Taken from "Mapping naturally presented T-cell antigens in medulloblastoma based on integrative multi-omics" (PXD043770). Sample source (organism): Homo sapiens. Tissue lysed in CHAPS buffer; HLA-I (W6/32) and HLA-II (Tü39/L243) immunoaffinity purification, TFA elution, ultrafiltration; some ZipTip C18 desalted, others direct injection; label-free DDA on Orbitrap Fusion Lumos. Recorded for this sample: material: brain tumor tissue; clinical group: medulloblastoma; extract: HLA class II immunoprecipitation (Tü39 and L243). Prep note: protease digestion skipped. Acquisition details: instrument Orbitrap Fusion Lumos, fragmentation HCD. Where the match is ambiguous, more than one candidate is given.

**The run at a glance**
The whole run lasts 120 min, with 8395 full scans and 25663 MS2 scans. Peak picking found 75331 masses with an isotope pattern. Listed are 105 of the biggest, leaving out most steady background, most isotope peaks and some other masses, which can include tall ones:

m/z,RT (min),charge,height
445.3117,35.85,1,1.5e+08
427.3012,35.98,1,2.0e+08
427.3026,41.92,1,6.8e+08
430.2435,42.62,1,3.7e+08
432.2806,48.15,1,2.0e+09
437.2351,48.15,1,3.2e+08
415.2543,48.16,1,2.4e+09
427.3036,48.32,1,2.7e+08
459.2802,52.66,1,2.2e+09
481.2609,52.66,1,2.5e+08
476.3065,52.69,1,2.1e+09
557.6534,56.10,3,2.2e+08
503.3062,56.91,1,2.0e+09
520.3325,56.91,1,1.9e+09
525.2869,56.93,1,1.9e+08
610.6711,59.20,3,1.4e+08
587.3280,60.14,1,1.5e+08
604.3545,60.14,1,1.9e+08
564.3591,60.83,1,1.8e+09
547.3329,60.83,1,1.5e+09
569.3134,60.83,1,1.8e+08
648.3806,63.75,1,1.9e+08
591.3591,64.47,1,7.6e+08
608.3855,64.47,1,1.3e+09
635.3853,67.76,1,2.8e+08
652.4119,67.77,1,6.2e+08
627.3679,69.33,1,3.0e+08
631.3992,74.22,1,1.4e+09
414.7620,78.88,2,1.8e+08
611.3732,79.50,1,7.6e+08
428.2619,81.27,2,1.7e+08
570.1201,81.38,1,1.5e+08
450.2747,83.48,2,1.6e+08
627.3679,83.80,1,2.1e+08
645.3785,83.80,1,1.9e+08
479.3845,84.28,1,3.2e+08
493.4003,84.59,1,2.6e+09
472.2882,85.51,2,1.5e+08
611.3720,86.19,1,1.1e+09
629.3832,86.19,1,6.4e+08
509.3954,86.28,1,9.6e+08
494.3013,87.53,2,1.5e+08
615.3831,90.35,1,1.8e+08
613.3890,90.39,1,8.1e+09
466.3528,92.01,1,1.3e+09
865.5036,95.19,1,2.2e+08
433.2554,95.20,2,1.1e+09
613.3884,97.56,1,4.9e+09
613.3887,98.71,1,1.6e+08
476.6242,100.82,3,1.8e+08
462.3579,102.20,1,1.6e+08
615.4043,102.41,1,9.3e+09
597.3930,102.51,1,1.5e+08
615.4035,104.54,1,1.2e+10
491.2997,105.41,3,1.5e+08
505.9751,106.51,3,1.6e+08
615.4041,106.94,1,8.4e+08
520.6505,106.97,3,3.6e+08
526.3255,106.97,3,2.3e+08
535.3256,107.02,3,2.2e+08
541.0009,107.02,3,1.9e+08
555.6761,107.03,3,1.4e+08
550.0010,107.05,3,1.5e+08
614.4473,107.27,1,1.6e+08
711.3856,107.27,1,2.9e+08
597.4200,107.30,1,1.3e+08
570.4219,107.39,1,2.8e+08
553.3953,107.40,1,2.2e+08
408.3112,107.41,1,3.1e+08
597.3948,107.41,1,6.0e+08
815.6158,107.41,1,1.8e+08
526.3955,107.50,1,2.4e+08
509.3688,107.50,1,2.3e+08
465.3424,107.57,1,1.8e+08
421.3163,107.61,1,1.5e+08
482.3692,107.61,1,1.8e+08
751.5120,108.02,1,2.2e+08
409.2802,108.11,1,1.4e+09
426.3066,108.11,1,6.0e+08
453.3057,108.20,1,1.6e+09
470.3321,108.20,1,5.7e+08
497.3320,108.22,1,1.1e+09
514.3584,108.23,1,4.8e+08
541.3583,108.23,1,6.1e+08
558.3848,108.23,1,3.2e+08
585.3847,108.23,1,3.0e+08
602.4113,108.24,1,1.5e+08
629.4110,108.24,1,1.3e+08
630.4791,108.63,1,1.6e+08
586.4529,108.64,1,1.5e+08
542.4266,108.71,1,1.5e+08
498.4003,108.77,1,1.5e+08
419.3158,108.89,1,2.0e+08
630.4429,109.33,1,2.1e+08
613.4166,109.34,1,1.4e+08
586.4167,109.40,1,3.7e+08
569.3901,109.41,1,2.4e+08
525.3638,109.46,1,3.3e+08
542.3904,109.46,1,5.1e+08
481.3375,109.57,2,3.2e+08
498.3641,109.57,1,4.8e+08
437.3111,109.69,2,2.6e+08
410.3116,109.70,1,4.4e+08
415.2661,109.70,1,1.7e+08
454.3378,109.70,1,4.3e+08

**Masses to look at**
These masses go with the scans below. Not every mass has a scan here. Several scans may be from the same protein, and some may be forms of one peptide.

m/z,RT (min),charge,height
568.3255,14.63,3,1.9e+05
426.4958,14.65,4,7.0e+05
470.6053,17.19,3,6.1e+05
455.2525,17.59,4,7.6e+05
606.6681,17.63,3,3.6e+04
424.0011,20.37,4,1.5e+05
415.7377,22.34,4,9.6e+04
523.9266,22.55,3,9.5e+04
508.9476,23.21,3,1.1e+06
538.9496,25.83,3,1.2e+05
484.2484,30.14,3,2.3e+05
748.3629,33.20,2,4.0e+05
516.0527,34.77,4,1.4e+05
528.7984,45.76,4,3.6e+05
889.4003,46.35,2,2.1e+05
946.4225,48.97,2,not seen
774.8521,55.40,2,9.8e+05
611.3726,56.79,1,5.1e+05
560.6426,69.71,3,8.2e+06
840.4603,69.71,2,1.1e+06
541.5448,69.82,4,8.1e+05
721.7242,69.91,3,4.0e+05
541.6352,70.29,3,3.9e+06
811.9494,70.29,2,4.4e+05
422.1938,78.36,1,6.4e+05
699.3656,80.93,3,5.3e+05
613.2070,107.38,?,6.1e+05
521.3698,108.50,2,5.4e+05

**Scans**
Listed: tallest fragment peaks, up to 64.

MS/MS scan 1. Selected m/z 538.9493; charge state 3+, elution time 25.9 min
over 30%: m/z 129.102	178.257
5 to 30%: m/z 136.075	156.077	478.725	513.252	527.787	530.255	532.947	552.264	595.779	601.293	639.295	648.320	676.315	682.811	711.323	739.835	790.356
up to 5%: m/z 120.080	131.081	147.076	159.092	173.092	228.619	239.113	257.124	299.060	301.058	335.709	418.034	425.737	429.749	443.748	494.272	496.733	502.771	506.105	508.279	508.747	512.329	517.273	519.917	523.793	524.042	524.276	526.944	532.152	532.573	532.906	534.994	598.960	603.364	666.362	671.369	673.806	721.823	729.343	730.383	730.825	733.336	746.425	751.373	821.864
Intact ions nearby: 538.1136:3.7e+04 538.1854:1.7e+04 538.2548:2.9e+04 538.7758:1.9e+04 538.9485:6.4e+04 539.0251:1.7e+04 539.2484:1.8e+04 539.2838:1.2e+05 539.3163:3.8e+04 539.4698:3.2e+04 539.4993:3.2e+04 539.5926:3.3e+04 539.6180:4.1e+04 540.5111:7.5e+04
Peptide matches:
1. IRNKWSTQASSVTH (99%)
Source protein: Fibronectin type III domain-containing protein 1 (FNDC1, Q4ZHG4)
Fragment annotation:
- y1+, 156.077
- immonium W, 159.092
- y2-H2O+, 239.113
- y2+, 257.124
- b7++, 443.748
- b4+, 512.329
- y5+, 530.255
- prec-H2O+++, 532.947
- y6+, 601.293
- y7+, 729.343
- b13++, 730.383
- y13++, 751.373

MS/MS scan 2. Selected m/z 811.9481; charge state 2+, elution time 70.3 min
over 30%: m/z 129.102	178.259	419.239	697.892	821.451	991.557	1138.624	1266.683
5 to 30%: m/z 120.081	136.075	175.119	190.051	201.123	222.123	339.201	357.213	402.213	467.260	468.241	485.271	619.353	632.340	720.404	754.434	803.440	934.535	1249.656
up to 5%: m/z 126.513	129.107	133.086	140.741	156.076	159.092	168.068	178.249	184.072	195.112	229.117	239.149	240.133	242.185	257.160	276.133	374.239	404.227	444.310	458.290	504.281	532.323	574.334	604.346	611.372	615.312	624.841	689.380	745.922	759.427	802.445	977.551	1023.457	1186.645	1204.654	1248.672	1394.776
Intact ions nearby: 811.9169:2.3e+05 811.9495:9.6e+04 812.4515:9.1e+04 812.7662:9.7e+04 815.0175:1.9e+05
Peptide matches:
1. DLKQFGLTTSIPFR (99%)
Source protein: Laminin subunit alpha-2 (LAMA2, P24043)
Fragment annotation:
- immonium F, 120.081
- y1+, 175.119
- a2+, 201.123
- b2+, 229.117
- int(LK), 242.185
- int(KQ), 257.160
- int(QF), 276.133
- b3-H2O+, 339.201
- b3+, 357.213
- y3-NH3+, 402.213
- int(KQF), 404.227
- y3+, 419.239
- b4-H2O+, 467.260
- b4-NH3+, 468.241
- b4+, 485.271
- y4+, 532.323
- a5+, 604.346
- b5-NH3+, 615.312
- y5+, 619.353
- y11-H2O++, 624.841
- b5+, 632.340
- y12-NH3++, 689.380
- y12++, 697.892
- y6+, 720.404
- y13-NH3++, 745.922
- y13++, 754.434
- b7+, 802.445
- prec-NH3++, 803.440
- y7+, 821.451
- y8+, 934.535
- y9+, 991.557
- y10+, 1138.624
- b11-H2O+, 1186.645
- b11+, 1204.654
- y11-H2O+, 1248.672
- y11-NH3+, 1249.656
- y11+, 1266.683
- y12+, 1394.776

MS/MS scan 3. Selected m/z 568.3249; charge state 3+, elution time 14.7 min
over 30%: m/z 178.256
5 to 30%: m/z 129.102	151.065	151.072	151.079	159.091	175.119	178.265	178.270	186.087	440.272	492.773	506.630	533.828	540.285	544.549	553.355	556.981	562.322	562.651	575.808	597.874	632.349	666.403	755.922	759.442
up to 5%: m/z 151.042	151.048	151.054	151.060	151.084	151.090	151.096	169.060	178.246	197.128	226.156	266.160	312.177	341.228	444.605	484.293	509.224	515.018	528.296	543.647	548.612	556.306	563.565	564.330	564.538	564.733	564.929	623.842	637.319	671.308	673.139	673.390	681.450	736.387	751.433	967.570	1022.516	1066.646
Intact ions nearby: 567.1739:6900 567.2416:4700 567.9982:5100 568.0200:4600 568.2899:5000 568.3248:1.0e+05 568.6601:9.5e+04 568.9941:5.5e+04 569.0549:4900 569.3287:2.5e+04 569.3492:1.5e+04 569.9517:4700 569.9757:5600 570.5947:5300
Peptide matches:
1. GQWHKVTANKIKHR (99%)
Source protein: Laminin subunit alpha-2 (LAMA2, P24043)
Fragment annotation:
- immonium W, 159.091
- b2-NH3+, 169.060
- y1+, 175.119
- b2+, 186.087
- int(HK), 266.160
- y2+, 312.177
- y5++, 341.228
- y3+, 440.272
- y11+++, 444.605
- y8++, 484.293
- y12+++, 506.630
- b4+, 509.224
- y9++, 533.828
- y4+, 553.355
- prec-H2O+++, 562.322
- prec-NH3+++, 562.651
- b10++, 575.808
- y10++, 597.874
- b11-NH3++, 623.842
- b11++, 632.349
- b5+, 637.319
- y11++, 666.403
- y5+, 681.450
- b6+, 736.387
- b13-H2O++, 755.922
- y12++, 759.442
- y8+, 967.570
- b9+, 1022.516
- y9+, 1066.646

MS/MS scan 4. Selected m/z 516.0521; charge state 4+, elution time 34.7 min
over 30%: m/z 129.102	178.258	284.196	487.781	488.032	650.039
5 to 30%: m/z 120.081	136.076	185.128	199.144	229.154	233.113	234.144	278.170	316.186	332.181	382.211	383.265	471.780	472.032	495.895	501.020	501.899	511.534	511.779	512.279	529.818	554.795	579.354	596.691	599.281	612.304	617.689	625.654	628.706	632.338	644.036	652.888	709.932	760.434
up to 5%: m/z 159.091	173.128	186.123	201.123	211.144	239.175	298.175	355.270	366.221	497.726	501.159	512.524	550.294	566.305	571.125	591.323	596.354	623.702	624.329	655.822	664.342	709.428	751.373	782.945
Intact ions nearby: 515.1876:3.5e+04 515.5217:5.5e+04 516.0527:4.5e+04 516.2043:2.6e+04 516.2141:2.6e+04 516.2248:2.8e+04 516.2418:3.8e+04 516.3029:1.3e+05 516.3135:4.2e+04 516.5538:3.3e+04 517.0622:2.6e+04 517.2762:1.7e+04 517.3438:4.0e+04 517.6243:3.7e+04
Peptide matches:
1. IPGTKM[+15.9949]IFVGIKKKEERA (99%)
Source protein: Cytochrome c (CYCS, P99999)
Fragment annotation:
- immonium F, 120.081
- b2+, 211.144
- y17++++, 487.781
- y17++++ isotope, 488.032
- y9++, 529.818
- y10++, 579.354
- y16+++, 617.689
- y5+, 632.338
- y17+++, 650.039
- y11++, 652.888
- y12++, 709.428
- y12++ isotope, 709.932
- y6+, 760.434
- y13++, 782.945

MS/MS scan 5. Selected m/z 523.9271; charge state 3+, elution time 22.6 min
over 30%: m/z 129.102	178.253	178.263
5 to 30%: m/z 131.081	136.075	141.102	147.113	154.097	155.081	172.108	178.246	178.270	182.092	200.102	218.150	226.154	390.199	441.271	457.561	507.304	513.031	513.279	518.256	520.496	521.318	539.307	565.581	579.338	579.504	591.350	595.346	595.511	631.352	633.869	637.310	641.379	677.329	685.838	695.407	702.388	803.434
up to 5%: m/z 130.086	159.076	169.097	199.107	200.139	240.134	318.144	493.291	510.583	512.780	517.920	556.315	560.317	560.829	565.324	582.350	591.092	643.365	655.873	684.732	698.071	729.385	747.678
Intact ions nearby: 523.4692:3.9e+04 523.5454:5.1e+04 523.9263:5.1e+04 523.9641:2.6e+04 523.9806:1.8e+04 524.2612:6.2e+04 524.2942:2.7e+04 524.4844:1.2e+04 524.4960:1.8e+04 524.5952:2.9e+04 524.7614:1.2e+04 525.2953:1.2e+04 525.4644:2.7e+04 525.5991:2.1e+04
Peptide matches:
1. QAPGYSYTAANKNKG (90%)
Source protein: Cytochrome c (CYCS, P99999)
Fragment annotation:
- immonium Y, 136.075
- a2+, 172.108
- b2-H2O+, 182.092
- b2+, 200.102
- int(PGY), 318.144
- y13+++, 457.561
- prec-H2O+++, 517.920
- prec-NH3+++, 518.256
- y5+, 560.317
- y6+, 631.352
- y12++, 637.310
- y13-NH3++, 677.329
- y13++, 685.838
- y7+, 702.388
- y8+, 803.434

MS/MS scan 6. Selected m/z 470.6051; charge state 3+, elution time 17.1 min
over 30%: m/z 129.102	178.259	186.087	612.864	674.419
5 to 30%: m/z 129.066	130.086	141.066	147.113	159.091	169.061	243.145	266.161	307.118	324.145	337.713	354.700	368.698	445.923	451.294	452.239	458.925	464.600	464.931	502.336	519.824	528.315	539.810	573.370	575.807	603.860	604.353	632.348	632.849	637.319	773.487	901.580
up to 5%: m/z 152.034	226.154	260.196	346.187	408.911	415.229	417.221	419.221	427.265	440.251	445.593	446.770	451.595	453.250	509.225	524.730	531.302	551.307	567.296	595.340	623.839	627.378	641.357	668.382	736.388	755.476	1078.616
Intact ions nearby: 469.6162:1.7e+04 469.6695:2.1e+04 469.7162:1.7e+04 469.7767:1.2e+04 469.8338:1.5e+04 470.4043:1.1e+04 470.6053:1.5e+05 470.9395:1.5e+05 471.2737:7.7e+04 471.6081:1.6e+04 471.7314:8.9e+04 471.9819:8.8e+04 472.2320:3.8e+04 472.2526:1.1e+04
Relative to scan 3, the neutral mass is about 293.16 Da lighter. Recurring here: that scan's b2+, b4+, b5+, b6+, b10++ and b11++. Shifted by that mass, divided by the ion's charge: that scan's y3+ to 147.113 (y1+ here), y4+ to 260.196 (y2+ here), y8+ to 674.419 (y6+ here), y8++ to 337.713 (y6++ here), y9+ to 773.487 (y7+ here).
Peptide matches:
1. GQWHKVTANKIK (99%)
Source protein: Laminin subunit alpha-2 (LAMA2, P24043)
Fragment annotation:
- y1-H2O+, 129.102
- y1-NH3+, 130.086
- y1+, 147.113
- immonium W, 159.091
- b2-NH3+, 169.061
- b2+, 186.087
- int(NK), 243.145
- y2+, 260.196
- int(HK), 266.161
- int(WH), 324.145
- y6++, 337.713
- b6++, 368.698
- y10+++, 408.911
- int(TANK), 415.229
- b7++, 419.221
- int(ANKI), 427.265
- y8++, 451.294
- y11+++, 451.595
- int(WHK), 452.239
- prec-H2O+++, 464.600
- prec-NH3+++, 464.931
- y4+, 502.336
- b4+, 509.225
- y9++, 519.824
- int(WHKV), 551.307
- b10-NH3++, 567.296
- y5+, 573.370
- b10++, 575.807
- y10-H2O++, 603.860
- y10-NH3++, 604.353
- y10++, 612.864
- b11-NH3++, 623.839
- b11++, 632.348
- b11++ isotope, 632.849
- b5+, 637.319
- y11-NH3++, 668.382
- y6+, 674.419
- b6+, 736.388
- y7-H2O+, 755.476
- y7+, 773.487
- y8+, 901.580

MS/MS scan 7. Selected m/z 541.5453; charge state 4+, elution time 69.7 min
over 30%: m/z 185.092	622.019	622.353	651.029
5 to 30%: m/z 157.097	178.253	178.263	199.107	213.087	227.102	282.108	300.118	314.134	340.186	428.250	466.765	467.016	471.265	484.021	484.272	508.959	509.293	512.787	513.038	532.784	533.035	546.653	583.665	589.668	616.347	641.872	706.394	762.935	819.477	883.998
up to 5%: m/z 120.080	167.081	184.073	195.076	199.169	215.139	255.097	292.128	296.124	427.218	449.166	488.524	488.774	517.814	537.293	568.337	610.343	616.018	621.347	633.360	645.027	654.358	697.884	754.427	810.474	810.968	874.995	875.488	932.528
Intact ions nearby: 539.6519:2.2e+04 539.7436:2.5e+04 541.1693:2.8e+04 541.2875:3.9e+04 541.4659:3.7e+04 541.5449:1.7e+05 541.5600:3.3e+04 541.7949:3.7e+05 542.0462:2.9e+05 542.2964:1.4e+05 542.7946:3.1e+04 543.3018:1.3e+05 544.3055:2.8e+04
Peptide matches:
1. DPSPELLEFTSARYIRLR (99%)
Source protein: Laminin subunit alpha-2 (LAMA2, P24043)
Fragment annotation:
- immonium F, 120.080
- a2+, 185.092
- b2-H2O+, 195.076
- int(PE-CO), 199.107
- b2+, 213.087
- int(PE), 227.102
- b3-H2O+, 282.108
- int(SPE-H2O), 296.124
- b3+, 300.118
- int(SPE), 314.134
- int(PEL), 340.186
- int(SPEL), 427.218
- y10+++, 428.250
- y15++++, 466.765
- y15++++ isotope, 467.016
- y11+++, 471.265
- y16++++, 488.524
- y16++++ isotope, 488.774
- y12+++, 508.959
- y12+++ isotope, 509.293
- y17++++, 512.787
- y17++++ isotope, 513.038
- y8++, 517.814
- prec-NH3++++, 537.293
- y13+++, 546.653
- y9++, 568.337
- y14+++, 589.668
- y15+++, 622.019
- y15+++ isotope, 622.353
- y10-NH3++, 633.360
- y10++, 641.872
- y16+++, 651.029
- y11-NH3++, 697.884
- y11++, 706.394
- y12-NH3++, 754.427
- y12++, 762.935
- y13-H2O++, 810.474
- y13-NH3++, 810.968
- y13++, 819.477
- y14-H2O++, 874.995
- y14-NH3++, 875.488
- y14++, 883.998
- y15++, 932.528

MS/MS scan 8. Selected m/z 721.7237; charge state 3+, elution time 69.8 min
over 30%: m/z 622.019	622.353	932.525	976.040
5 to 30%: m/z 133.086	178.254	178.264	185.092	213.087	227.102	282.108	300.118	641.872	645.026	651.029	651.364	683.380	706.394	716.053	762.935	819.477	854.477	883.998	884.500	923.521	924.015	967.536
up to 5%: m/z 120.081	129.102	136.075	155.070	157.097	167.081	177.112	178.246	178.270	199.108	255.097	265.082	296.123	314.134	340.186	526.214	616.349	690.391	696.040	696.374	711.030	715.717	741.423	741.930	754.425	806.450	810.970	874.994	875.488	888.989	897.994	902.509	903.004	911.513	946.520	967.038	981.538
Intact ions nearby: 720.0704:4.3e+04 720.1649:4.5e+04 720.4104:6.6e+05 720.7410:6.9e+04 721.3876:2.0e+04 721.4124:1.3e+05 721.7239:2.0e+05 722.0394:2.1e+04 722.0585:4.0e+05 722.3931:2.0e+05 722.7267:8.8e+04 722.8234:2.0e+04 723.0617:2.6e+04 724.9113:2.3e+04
Same neutral mass as scan 7, at another charge and at about the same time. Shared peaks include scan 7's y10++, y11++, y12++, y13++, y14++, y15++, y15+++ and y16+++.
Peptide matches:
1. DPSPELLEFTSARYIRLR (90%)
Source protein: Laminin subunit alpha-2 (LAMA2, P24043)
Fragment annotation:
- immonium F, 120.081
- immonium Y, 136.075
- a2+, 185.092
- int(PE-CO), 199.108
- b2+, 213.087
- int(PE), 227.102
- b3-H2O+, 282.108
- int(SPE-H2O), 296.123
- b3+, 300.118
- int(SPE), 314.134
- int(PEL), 340.186
- b5+, 526.214
- y15+++, 622.019
- y15+++ isotope, 622.353
- y10++, 641.872
- y16+++, 651.029
- y16+++ isotope, 651.364
- y17+++, 683.380
- y11++, 706.394
- prec-H2O+++, 715.717
- prec-NH3+++, 716.053
- y12-NH3++, 754.425
- y12++, 762.935
- y13-NH3++, 810.970
- y13++, 819.477
- y14-H2O++, 874.994
- y14-NH3++, 875.488
- y14++, 883.998
- y14++ isotope, 884.500
- y15-H2O++, 923.521
- y15-NH3++, 924.015
- y15++, 932.525
- y16-H2O++, 967.038
- y16-NH3++, 967.536
- y16++, 976.040

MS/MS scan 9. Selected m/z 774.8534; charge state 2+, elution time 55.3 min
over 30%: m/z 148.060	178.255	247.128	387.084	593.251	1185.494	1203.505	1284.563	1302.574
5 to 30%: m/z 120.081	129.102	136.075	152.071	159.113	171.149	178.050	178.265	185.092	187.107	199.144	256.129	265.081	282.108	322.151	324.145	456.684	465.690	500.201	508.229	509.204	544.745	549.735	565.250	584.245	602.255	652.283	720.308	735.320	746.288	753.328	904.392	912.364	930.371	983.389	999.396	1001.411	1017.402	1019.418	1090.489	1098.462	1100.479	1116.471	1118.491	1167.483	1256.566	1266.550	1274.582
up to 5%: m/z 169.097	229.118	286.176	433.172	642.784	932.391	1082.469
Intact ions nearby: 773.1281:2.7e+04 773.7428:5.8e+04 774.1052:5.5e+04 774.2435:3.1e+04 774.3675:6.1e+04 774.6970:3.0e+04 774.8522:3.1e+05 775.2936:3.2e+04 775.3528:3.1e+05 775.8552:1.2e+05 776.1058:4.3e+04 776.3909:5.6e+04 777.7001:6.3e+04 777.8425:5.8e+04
Peptide matches:
1. KDEDSAGCHLFVVE (60%)
Source protein: Inhibitor of Bruton tyrosine kinase (IBTK, Q9P2D0), if the peptide is right
Fragment annotation:
- immonium F, 120.081
- y1+, 148.060
- y2-H2O+, 229.118
- y2+, 247.128
- b11-H2O++, 593.251
- b11++, 602.255
- b12-H2O++, 642.784
- b11-H2O+, 1185.494
- b11+, 1203.505
- a12+, 1274.582
- b12-H2O+, 1284.563
- b12+, 1302.574

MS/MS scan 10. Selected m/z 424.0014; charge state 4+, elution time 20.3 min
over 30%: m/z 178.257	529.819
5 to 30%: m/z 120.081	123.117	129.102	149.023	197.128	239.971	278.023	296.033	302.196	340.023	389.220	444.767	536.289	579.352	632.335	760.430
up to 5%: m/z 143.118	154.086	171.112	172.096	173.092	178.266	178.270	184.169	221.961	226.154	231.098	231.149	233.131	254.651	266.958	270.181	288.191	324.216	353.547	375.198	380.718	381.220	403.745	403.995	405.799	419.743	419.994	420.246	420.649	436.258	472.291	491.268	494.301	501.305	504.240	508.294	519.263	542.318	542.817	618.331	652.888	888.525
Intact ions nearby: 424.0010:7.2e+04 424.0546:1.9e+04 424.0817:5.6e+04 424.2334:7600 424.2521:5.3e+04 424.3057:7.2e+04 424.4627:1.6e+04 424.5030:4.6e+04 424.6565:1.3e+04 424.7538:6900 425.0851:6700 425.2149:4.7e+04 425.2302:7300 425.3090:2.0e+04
Against scan 4, the neutral mass is about 368.20 Da lighter. The peaks in common include scan 4's y5+, y6+, y9++, y10++ and y11++.
Peptide matches:
1. KM[+15.9949]IFVGIKKKEERA (99%)
Source protein: Cytochrome c (CYCS, P99999)
Fragment annotation:
- immonium F, 120.081
- int(VGI), 270.181
- y9+++, 353.547
- y3+, 375.198
- y6++, 380.718
- b3+, 389.220
- prec-NH3++++, 419.743
- prec-NH3++++ isotope, 419.994
- prec-NH3++++ 2nd isotope, 420.246
- y7++, 444.767
- b4-CH4SO+, 472.291
- y8++, 501.305
- y4+, 504.240
- a4+, 508.294
- b4-NH3+, 519.263
- y9++, 529.819
- b4+, 536.289
- y10++, 579.352
- b5-NH3+, 618.331
- y5+, 632.335
- y11++, 652.888
- y6+, 760.430
- y7+, 888.525

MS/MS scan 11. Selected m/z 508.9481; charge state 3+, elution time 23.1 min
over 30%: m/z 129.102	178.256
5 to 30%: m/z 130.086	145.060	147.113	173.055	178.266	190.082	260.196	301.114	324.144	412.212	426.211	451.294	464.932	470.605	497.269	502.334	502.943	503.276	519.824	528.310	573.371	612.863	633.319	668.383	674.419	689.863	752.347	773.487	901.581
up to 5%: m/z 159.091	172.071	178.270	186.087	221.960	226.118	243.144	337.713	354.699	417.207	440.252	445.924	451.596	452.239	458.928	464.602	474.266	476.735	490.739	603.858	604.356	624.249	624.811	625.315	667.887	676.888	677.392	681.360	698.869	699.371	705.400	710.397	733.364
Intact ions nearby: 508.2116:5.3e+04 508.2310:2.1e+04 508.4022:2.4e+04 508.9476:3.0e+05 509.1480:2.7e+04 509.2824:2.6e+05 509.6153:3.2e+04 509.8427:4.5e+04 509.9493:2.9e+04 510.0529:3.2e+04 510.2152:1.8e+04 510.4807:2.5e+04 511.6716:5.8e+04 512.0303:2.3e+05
Relative to scan 6, this peptide measures about 115.03 Da heavier. Shared peaks include that scan's y6+, y6++, y7+, y8+, y8++, y9++, y10++ and y11+++. Moved by the same mass, divided by the ion's charge: scan 6's b2+ to 301.114 (b3+ here), b4+ to 624.249 (b5+ here), b5+ to 752.347 (b6+ here), b6++ to 426.211 (b7++ here), b7++ to 476.735 (b8++ here).
Peptide matches:
1. DGQWHKVTANKIK (99%)
Source protein: Laminin subunit alpha-2 (LAMA2, P24043)
Fragment annotation:
- y1-H2O+, 129.102
- y1-NH3+, 130.086
- a2+, 145.060
- y1+, 147.113
- immonium W, 159.091
- b2+, 173.055
- int(GQ), 186.087
- int(NK), 243.144
- y2+, 260.196
- b3+, 301.114
- int(WH), 324.144
- y6++, 337.713
- b7-H2O++, 417.207
- b7++, 426.211
- y8++, 451.294
- y11+++, 451.596
- int(WHK), 452.239
- y12+++, 470.605
- b8++, 476.735
- y4+, 502.334
- prec-H2O+++, 502.943
- prec-NH3+++, 503.276
- y9++, 519.824
- y5+, 573.371
- y10-H2O++, 603.858
- y10-NH3++, 604.356
- y10++, 612.863
- b5+, 624.249
- b11-NH3++, 624.811
- b11-NH3++ isotope, 625.315
- b11++, 633.319
- y11-H2O++, 667.887
- y11-NH3++, 668.383
- y6+, 674.419
- y11++, 676.888
- y11++ isotope, 677.392
- b12++, 689.863
- y12++, 705.400
- b6+, 752.347
- y7+, 773.487
- y8+, 901.581

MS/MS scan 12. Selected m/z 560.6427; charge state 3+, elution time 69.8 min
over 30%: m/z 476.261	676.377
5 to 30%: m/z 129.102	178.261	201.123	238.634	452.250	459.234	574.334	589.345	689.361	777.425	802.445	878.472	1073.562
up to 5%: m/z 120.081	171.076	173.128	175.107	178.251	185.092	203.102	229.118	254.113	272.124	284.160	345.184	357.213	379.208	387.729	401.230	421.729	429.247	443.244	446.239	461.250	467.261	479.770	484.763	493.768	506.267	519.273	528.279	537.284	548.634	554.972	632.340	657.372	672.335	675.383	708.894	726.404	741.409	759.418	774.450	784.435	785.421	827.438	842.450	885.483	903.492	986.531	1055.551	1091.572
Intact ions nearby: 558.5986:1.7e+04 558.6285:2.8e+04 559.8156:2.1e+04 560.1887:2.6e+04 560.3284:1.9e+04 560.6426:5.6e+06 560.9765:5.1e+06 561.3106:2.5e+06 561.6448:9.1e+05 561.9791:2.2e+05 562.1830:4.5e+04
Compared with scan 2, the neutral mass is about 57.02 Da heavier. The peaks in common include scan 2's b2+, b3+, b5+ and b7+. Shifted by that mass: scan 2's y3+ to 476.261 (y4+ here), y4+ to 589.345 (y5+ here), y5+ to 676.377 (y6+ here), y6+ to 777.425 (y7+ here), y7+ to 878.472 (y8+ here).
Peptide matches:
1. DLKQFGLTTSIPFRG (99%)
Source protein: Laminin subunit alpha-2 (LAMA2, P24043)
Fragment annotation:
- immonium F, 120.081
- int(TT-CO), 175.107
- int(TT-H2O), 185.092
- a2+, 201.123
- int(TT), 203.102
- b2+, 229.118
- y4++, 238.634
- b6++, 345.184
- b3+, 357.213
- y3+, 379.208
- int(PFR), 401.230
- b8-H2O++, 443.244
- int(QFGL), 446.239
- b8++, 452.250
- y4-NH3+, 459.234
- int(KQFG), 461.250
- b4-H2O+, 467.261
- y4+, 476.261
- b9-H2O++, 493.768
- b10-H2O++, 537.284
- y5+, 589.345
- b5+, 632.340
- b6-NH3+, 672.335
- y6+, 676.377
- b6+, 689.361
- y13++, 726.404
- y7-H2O+, 759.418
- a7+, 774.450
- y7+, 777.425
- b7-H2O+, 784.435
- b7-NH3+, 785.421
- b7+, 802.445
- y8+, 878.472
- b8-H2O+, 885.483
- b8+, 903.492
- b9-H2O+, 986.531
- b10-H2O+, 1073.562
- b10+, 1091.572

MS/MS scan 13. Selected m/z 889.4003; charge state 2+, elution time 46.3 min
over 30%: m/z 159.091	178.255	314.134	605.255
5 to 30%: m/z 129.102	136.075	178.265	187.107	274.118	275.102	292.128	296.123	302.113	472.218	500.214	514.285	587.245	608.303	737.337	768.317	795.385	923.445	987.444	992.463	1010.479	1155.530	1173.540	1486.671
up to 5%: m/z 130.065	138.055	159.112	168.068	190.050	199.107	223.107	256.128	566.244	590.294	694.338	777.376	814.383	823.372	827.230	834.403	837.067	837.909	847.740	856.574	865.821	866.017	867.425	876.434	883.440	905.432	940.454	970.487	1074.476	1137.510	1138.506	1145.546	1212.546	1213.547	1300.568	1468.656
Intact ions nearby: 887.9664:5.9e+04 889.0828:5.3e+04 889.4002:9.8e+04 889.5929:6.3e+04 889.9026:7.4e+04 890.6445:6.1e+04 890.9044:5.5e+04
Peptide matches:
1. VSSYEKTQSYPTDWS (99%)
Source protein: Protein kinase C and casein kinase substrate in neurons protein 2 (PACSIN2, Q9UNF0)
Fragment annotation:
- immonium Y, 136.075
- immonium W, 159.091
- a2+, 159.112
- b2+, 187.107
- int(PT), 199.107
- b3-H2O+, 256.128
- y2-H2O+, 274.118
- y2+, 292.128
- int(PTD-H2O), 296.123
- int(DW), 302.113
- int(PTD), 314.134
- int(PTDW), 500.214
- b5+, 566.244
- y5-H2O+, 587.245
- y5+, 605.255
- b6+, 694.338
- y6+, 768.317
- b7-H2O+, 777.376
- b7+, 795.385
- b8-H2O+, 905.432
- b8+, 923.445
- b9-H2O+, 992.463
- b9+, 1010.479
- a10+, 1145.546
- b10-H2O+, 1155.530
- b10+, 1173.540
- y10+, 1212.546
- y10+ isotope, 1213.547
- b13-H2O+, 1468.656
- b13+, 1486.671

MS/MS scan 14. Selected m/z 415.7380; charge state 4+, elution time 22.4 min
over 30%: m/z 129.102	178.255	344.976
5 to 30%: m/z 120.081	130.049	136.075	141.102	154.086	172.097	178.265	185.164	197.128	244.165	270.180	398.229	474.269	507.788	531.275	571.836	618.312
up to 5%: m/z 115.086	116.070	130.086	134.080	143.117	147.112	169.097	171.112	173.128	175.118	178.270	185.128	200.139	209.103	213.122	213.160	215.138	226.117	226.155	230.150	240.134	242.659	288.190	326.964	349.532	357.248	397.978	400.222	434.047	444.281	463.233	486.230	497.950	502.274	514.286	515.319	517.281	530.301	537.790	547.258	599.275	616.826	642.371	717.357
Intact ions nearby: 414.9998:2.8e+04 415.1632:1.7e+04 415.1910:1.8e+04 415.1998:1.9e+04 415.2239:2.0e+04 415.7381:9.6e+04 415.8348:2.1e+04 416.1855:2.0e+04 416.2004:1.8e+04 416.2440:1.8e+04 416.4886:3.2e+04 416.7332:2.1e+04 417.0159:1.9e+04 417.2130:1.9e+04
Peptide matches:
1. APAHAARAKEAAASLPK (90%)
Source protein: Fibronectin type III domain-containing protein 1 (FNDC1, Q4ZHG4)
Fragment annotation:
- y1-H2O+, 129.102
- y1-NH3+, 130.086
- a2+, 141.102
- y1+, 147.112
- b2+, 169.097
- y2-H2O+, 226.155
- b3+, 240.134
- y2+, 244.165
- y3+, 357.248
- y16++++, 397.978
- y16++++ isotope, 398.229
- y4+, 444.281
- y14+++, 474.269
- y15+++, 497.950
- b10++, 502.274
- y5+, 515.319
- y16+++, 530.301
- b11++, 537.790
- y13++, 642.371

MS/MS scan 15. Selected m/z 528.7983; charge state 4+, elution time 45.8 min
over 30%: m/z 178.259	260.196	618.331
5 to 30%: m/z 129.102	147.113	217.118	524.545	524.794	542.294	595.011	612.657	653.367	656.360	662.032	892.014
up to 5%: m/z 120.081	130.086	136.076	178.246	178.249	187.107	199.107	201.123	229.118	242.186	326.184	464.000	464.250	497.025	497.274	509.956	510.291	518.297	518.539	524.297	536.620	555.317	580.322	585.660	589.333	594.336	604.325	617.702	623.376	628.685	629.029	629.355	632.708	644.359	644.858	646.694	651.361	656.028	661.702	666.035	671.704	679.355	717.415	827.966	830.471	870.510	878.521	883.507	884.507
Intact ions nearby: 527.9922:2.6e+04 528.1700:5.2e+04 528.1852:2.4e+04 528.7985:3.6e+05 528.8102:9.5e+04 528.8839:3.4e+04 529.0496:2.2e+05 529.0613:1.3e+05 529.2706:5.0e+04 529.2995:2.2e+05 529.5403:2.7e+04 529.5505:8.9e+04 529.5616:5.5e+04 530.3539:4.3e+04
Peptide matches:
1. VERFFKGYGRIRDIDLK (90%)
Source protein: Serine/arginine-rich splicing factor 5 (SRSF5, Q13243)
Fragment annotation:
- immonium F, 120.081
- y1-H2O+, 129.102
- y1-NH3+, 130.086
- immonium Y, 136.076
- y1+, 147.113
- a2+, 201.123
- b2+, 229.118
- y2-H2O+, 242.186
- y2+, 260.196
- prec-H2O++++, 524.297
- prec-NH3++++, 524.545
- prec-NH3++++ isotope, 524.794
- b13+++, 542.294
- b15+++, 618.331
- y15+++, 628.685
- y11-H2O++, 644.359
- y11-NH3++, 644.858
- a5+, 651.361
- y11++, 653.367
- b16+++, 656.028
- b16+++ isotope, 656.360
- y16+++, 671.704
- b5+, 679.355
- y12++, 717.415

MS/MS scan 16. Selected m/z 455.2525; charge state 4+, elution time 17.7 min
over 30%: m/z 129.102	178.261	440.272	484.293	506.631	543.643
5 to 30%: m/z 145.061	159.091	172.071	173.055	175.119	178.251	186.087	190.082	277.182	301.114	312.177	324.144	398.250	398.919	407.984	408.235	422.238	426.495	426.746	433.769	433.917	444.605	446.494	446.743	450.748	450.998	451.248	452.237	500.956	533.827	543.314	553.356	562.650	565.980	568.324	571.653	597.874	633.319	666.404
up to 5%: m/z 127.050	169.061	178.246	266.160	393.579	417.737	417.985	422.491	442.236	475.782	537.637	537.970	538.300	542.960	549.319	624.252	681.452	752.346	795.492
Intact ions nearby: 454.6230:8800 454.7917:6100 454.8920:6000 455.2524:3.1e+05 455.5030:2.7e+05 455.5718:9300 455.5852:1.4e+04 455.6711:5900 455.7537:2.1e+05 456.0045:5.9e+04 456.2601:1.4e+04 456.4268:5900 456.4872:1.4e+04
Compared with scan 3, the neutral mass is about 115.03 Da heavier. Shared peaks include scan 3's y4+, y5+, y8++, y9++, y10++, y11++, y11+++ and y12+++. Shifted by that mass, divided by the ion's charge: that scan's b2+ to 301.114 (b3+ here), b4+ to 624.252 (b5+ here), b5+ to 752.346 (b6+ here), b10++ to 633.319 (b11++ here).
Peptide matches:
1. DGQWHKVTANKIKHR (99%)
Source protein: Laminin subunit alpha-2 (LAMA2, P24043)
Fragment annotation:
- a2+, 145.061
- immonium W, 159.091
- b2+, 173.055
- y1+, 175.119
- int(GQ), 186.087
- int(HK), 266.160
- y4++, 277.182
- b3+, 301.114
- y2+, 312.177
- int(WH), 324.144
- y6++, 398.250
- y10+++, 398.919
- y14++++, 426.495
- y14++++ isotope, 426.746
- y7++, 433.769
- y3+, 440.272
- y11+++, 444.605
- prec-H2O++++, 450.748
- prec-NH3++++, 450.998
- prec-NH3++++ isotope, 451.248
- int(WHK), 452.237
- y8-NH3++, 475.782
- y8++, 484.293
- y12+++, 506.631
- y9++, 533.827
- y13+++, 549.319
- y4+, 553.356
- y14+++, 568.324
- y10++, 597.874
- b5+, 624.252
- b11++, 633.319
- y11++, 666.404
- y5+, 681.452
- b6+, 752.346
- y6+, 795.492

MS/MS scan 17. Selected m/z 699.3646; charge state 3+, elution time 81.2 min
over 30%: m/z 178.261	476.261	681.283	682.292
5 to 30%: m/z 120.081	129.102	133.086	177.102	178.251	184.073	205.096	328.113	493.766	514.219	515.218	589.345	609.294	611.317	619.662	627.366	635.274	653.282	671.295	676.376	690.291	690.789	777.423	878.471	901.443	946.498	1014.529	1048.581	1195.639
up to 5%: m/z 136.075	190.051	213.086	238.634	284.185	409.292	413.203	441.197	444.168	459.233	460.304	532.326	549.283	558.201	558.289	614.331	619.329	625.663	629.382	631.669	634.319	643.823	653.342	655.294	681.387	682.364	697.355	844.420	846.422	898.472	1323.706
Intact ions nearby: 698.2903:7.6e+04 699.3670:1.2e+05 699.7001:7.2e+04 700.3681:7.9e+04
Against scan 12, this peptide measures about 416.17 Da heavier. Recurring here: scan 12's y4+, y4++, y5+, y6+, y7+ and y8+.
Peptide matches:
1. GFPDDLKQFGLTTSIPFRG (99%)
Source protein: Laminin subunit alpha-2 (LAMA2, P24043)
Fragment annotation:
- immonium F, 120.081
- a2+, 177.102
- b2+, 205.096
- y4++, 238.634
- int(PDD), 328.113
- int(PDDL), 441.197
- y4-NH3+, 459.233
- y4+, 476.261
- y5+, 589.345
- y6+, 676.376
- int(PDDLKQ), 697.355
- y7+, 777.423
- y8+, 878.471
- b8+, 901.443
- y17++, 946.498
- y10+, 1048.581
- y11+, 1195.639
- y12+, 1323.706

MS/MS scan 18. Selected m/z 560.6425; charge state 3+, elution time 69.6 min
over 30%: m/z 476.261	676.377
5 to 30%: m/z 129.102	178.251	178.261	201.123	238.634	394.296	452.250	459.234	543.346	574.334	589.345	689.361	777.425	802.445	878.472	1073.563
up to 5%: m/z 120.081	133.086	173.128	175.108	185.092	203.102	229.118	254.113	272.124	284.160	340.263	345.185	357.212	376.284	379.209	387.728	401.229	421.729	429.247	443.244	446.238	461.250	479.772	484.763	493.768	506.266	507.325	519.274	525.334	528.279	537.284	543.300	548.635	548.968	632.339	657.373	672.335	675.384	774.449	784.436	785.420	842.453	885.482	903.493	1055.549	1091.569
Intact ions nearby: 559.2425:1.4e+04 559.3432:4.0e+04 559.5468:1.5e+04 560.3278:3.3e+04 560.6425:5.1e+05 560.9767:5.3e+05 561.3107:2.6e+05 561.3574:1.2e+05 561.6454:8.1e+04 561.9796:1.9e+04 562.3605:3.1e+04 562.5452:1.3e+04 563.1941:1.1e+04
Same precursor as scan 12 and at about the same time. Shared peaks include scan 12's b10+, y3+, y4+, y4++, y5+, y6+, y7+ and y8+.
Peptide matches:
1. DLKQFGLTTSIPFRG (99%)
Source protein: Laminin subunit alpha-2 (LAMA2, P24043)
Fragment annotation:
- immonium F, 120.081
- int(TT-CO), 175.108
- int(TT-H2O), 185.092
- a2+, 201.123
- int(TT), 203.102
- b2+, 229.118
- y4++, 238.634
- b6++, 345.185
- b3+, 357.212
- y3+, 379.209
- int(PFR), 401.229
- b8-H2O++, 443.244
- int(QFGL), 446.238
- b8++, 452.250
- y4-NH3+, 459.234
- int(KQFG), 461.250
- y4+, 476.261
- b9-H2O++, 493.768
- b10-H2O++, 537.284
- y5+, 589.345
- b5+, 632.339
- b6-NH3+, 672.335
- y6+, 676.377
- b6+, 689.361
- a7+, 774.449
- y7+, 777.425
- b7-H2O+, 784.436
- b7-NH3+, 785.420
- b7+, 802.445
- y8+, 878.472
- b8-H2O+, 885.482
- b8+, 903.493
- b10-H2O+, 1073.563
- b10+, 1091.569

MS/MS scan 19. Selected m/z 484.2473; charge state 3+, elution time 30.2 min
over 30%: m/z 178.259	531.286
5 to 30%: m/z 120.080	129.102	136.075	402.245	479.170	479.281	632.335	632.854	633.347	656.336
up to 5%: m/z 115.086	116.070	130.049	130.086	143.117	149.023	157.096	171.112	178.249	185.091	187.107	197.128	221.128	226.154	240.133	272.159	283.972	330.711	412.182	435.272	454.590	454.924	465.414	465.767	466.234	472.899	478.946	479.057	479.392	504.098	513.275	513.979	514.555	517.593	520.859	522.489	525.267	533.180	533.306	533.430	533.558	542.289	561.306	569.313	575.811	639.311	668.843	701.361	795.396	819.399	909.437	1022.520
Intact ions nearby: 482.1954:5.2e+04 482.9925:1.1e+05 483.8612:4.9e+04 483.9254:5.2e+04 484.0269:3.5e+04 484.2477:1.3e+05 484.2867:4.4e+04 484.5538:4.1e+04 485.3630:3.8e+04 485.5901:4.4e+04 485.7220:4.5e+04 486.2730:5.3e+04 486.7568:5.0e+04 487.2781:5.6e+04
Peptide matches:
1. NGEKINYTEGRAV (99%)
Source protein: Glucose-6-phosphate isomerase (GPI, P06744)
Fragment annotation:
- immonium Y, 136.075
- y2-H2O+, 171.112
- y4+, 402.245
- b4-NH3+, 412.182
- y5-H2O+, 513.275
- b5-NH3+, 525.267
- y5+, 531.286
- b5+, 542.289
- y10++, 575.811
- y6+, 632.335
- b6-NH3+, 639.311
- b6+, 656.336
- y12++, 668.843
- y7+, 795.396
- b7+, 819.399
- y8+, 909.437
- y9+, 1022.520

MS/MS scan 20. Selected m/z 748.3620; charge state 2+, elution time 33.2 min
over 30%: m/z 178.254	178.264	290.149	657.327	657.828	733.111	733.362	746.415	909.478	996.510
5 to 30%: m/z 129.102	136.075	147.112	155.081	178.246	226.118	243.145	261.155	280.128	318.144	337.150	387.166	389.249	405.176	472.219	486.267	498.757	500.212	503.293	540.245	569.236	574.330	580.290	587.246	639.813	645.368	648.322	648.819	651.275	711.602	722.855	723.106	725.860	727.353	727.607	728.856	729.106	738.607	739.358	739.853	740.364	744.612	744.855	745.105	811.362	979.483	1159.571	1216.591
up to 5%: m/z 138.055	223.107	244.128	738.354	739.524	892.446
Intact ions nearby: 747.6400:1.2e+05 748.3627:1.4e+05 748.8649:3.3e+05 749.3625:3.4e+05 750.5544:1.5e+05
Peptide matches:
1. [-17.0265]-QAPGYSYTAANKNK (99%)
Source protein: Cytochrome c (CYCS, P99999)
Fragment annotation:
- y1-H2O+, 129.102
- immonium Y, 136.075
- y1+, 147.112
- a2+, 155.081
- int(APG), 226.118
- y2-H2O+, 243.145
- y2-NH3+, 244.128
- y2+, 261.155
- b3+, 280.128
- int(PGY), 318.144
- b4+, 337.150
- y3+, 389.249
- int(PGYS), 405.176
- a5+, 472.219
- y4-NH3+, 486.267
- y9++, 498.757
- b5+, 500.212
- y4+, 503.293
- b6-H2O+, 569.236
- y5+, 574.330
- y10++, 580.290
- b6+, 587.246
- y6+, 645.368
- y12-H2O++, 648.322
- y12-NH3++, 648.819
- y12++, 657.327
- y12++ isotope, 657.828
- prec-H2O++, 739.358
- prec-NH3++, 739.853
- y7+, 746.415
- y8-NH3+, 892.446
- y8+, 909.478
- y9-NH3+, 979.483
- y9+, 996.510
- y10+, 1159.571
- y11+, 1216.591

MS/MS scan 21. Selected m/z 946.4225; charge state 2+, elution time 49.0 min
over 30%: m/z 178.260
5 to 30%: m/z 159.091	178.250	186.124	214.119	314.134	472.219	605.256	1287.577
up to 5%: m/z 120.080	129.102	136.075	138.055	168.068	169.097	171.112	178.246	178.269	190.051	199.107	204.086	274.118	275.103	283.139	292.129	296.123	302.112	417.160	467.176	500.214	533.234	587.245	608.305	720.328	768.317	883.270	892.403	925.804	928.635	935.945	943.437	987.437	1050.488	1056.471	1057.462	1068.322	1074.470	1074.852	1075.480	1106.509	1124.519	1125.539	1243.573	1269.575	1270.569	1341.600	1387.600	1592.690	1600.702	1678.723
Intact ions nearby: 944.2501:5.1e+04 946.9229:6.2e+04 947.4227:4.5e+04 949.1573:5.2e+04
Relative to scan 13, the neutral mass is about 114.04 Da heavier. Shared peaks include that scan's y2+, y5+ and y6+. Moved by the same mass: scan 13's b9+ to 1124.519 (b10+ here), b10+ to 1287.577 (b11+ here), b13+ to 1600.702 (b14+ here).
Peptide matches:
1. NVSSYEKTQSYPTDWS (90%)
Source protein: Protein kinase C and casein kinase substrate in neurons protein 2 (PACSIN2, Q9UNF0)
Fragment annotation:
- immonium Y, 136.075
- immonium W, 159.091
- a2+, 186.124
- b2+, 214.119
- y2-H2O+, 274.118
- b3-H2O+, 283.139
- y2+, 292.129
- int(PTD-H2O), 296.123
- int(PTD), 314.134
- int(SSYE), 467.176
- int(PTDW), 500.214
- b5-H2O+, 533.234
- y5-H2O+, 587.245
- y5+, 605.256
- y6+, 768.317
- b8-NH3+, 892.403
- b10-H2O+, 1106.509
- b10+, 1124.519
- b11-H2O+, 1269.575
- b11-NH3+, 1270.569
- b11+, 1287.577
- y11+, 1341.600
- b14+, 1600.702
- y14+, 1678.723

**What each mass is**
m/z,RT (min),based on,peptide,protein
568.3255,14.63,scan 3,GQWHKVTANKIKHR,LAMA2
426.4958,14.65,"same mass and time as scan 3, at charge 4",GQWHKVTANKIKHR,LAMA2
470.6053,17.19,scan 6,GQWHKVTANKIK,LAMA2
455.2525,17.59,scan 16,DGQWHKVTANKIKHR,LAMA2
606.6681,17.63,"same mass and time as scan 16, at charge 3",DGQWHKVTANKIKHR,LAMA2
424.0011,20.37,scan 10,KM[+15.9949]IFVGIKKKEERA,CYCS
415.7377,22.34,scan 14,APAHAARAKEAAASLPK,FNDC1
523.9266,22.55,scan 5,QAPGYSYTAANKNKG,CYCS
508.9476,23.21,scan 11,DGQWHKVTANKIK,LAMA2
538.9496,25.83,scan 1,IRNKWSTQASSVTH,FNDC1
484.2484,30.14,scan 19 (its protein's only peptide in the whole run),NGEKINYTEGRAV,GPI (rests on one peptide)
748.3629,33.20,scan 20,[-17.0265]-QAPGYSYTAANKNK,CYCS
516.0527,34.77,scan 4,IPGTKM[+15.9949]IFVGIKKKEERA,CYCS
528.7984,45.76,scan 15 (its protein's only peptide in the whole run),VERFFKGYGRIRDIDLK,SRSF5 (rests on one peptide)
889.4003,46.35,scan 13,VSSYEKTQSYPTDWS,PACSIN2
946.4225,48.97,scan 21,NVSSYEKTQSYPTDWS,PACSIN2
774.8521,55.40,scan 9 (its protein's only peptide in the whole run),KDEDSAGCHLFVVE (uncertain),"IBTK, if the peptide is right (rests on one peptide)"
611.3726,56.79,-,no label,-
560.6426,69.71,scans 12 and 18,DLKQFGLTTSIPFRG,LAMA2
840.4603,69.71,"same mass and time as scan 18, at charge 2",DLKQFGLTTSIPFRG,LAMA2
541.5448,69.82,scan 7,DPSPELLEFTSARYIRLR,LAMA2
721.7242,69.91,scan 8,DPSPELLEFTSARYIRLR,LAMA2
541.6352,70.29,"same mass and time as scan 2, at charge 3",DLKQFGLTTSIPFR,LAMA2
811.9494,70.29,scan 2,DLKQFGLTTSIPFR,LAMA2
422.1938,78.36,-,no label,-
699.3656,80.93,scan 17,GFPDDLKQFGLTTSIPFRG,LAMA2
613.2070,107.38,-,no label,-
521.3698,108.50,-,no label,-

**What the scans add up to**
- Scans 1 and 14: 2 peptides of Fibronectin type III domain-containing protein 1 (FNDC1, Q4ZHG4). These scans cover residues 1093-1109 and 1701-1714 of its 1894 residues.
- Scans 2, 3, 6, 7, 8, 11, 12, 16, 17 and 18: 8 peptides of Laminin subunit alpha-2 (LAMA2, P24043). These scans cover residues 227-244, 3022-3036 and 3068-3086 of its 3122 residues.
- Scans 4, 5, 10 and 20: 4 peptides of Cytochrome c (CYCS, P99999). These scans cover residues 43-57 and 76-93 of its 105 residues.
- Scans 13 and 21: 2 peptides of Protein kinase C and casein kinase substrate in neurons protein 2 (PACSIN2, Q9UNF0). These scans cover residues 384-399 of its 486 residues.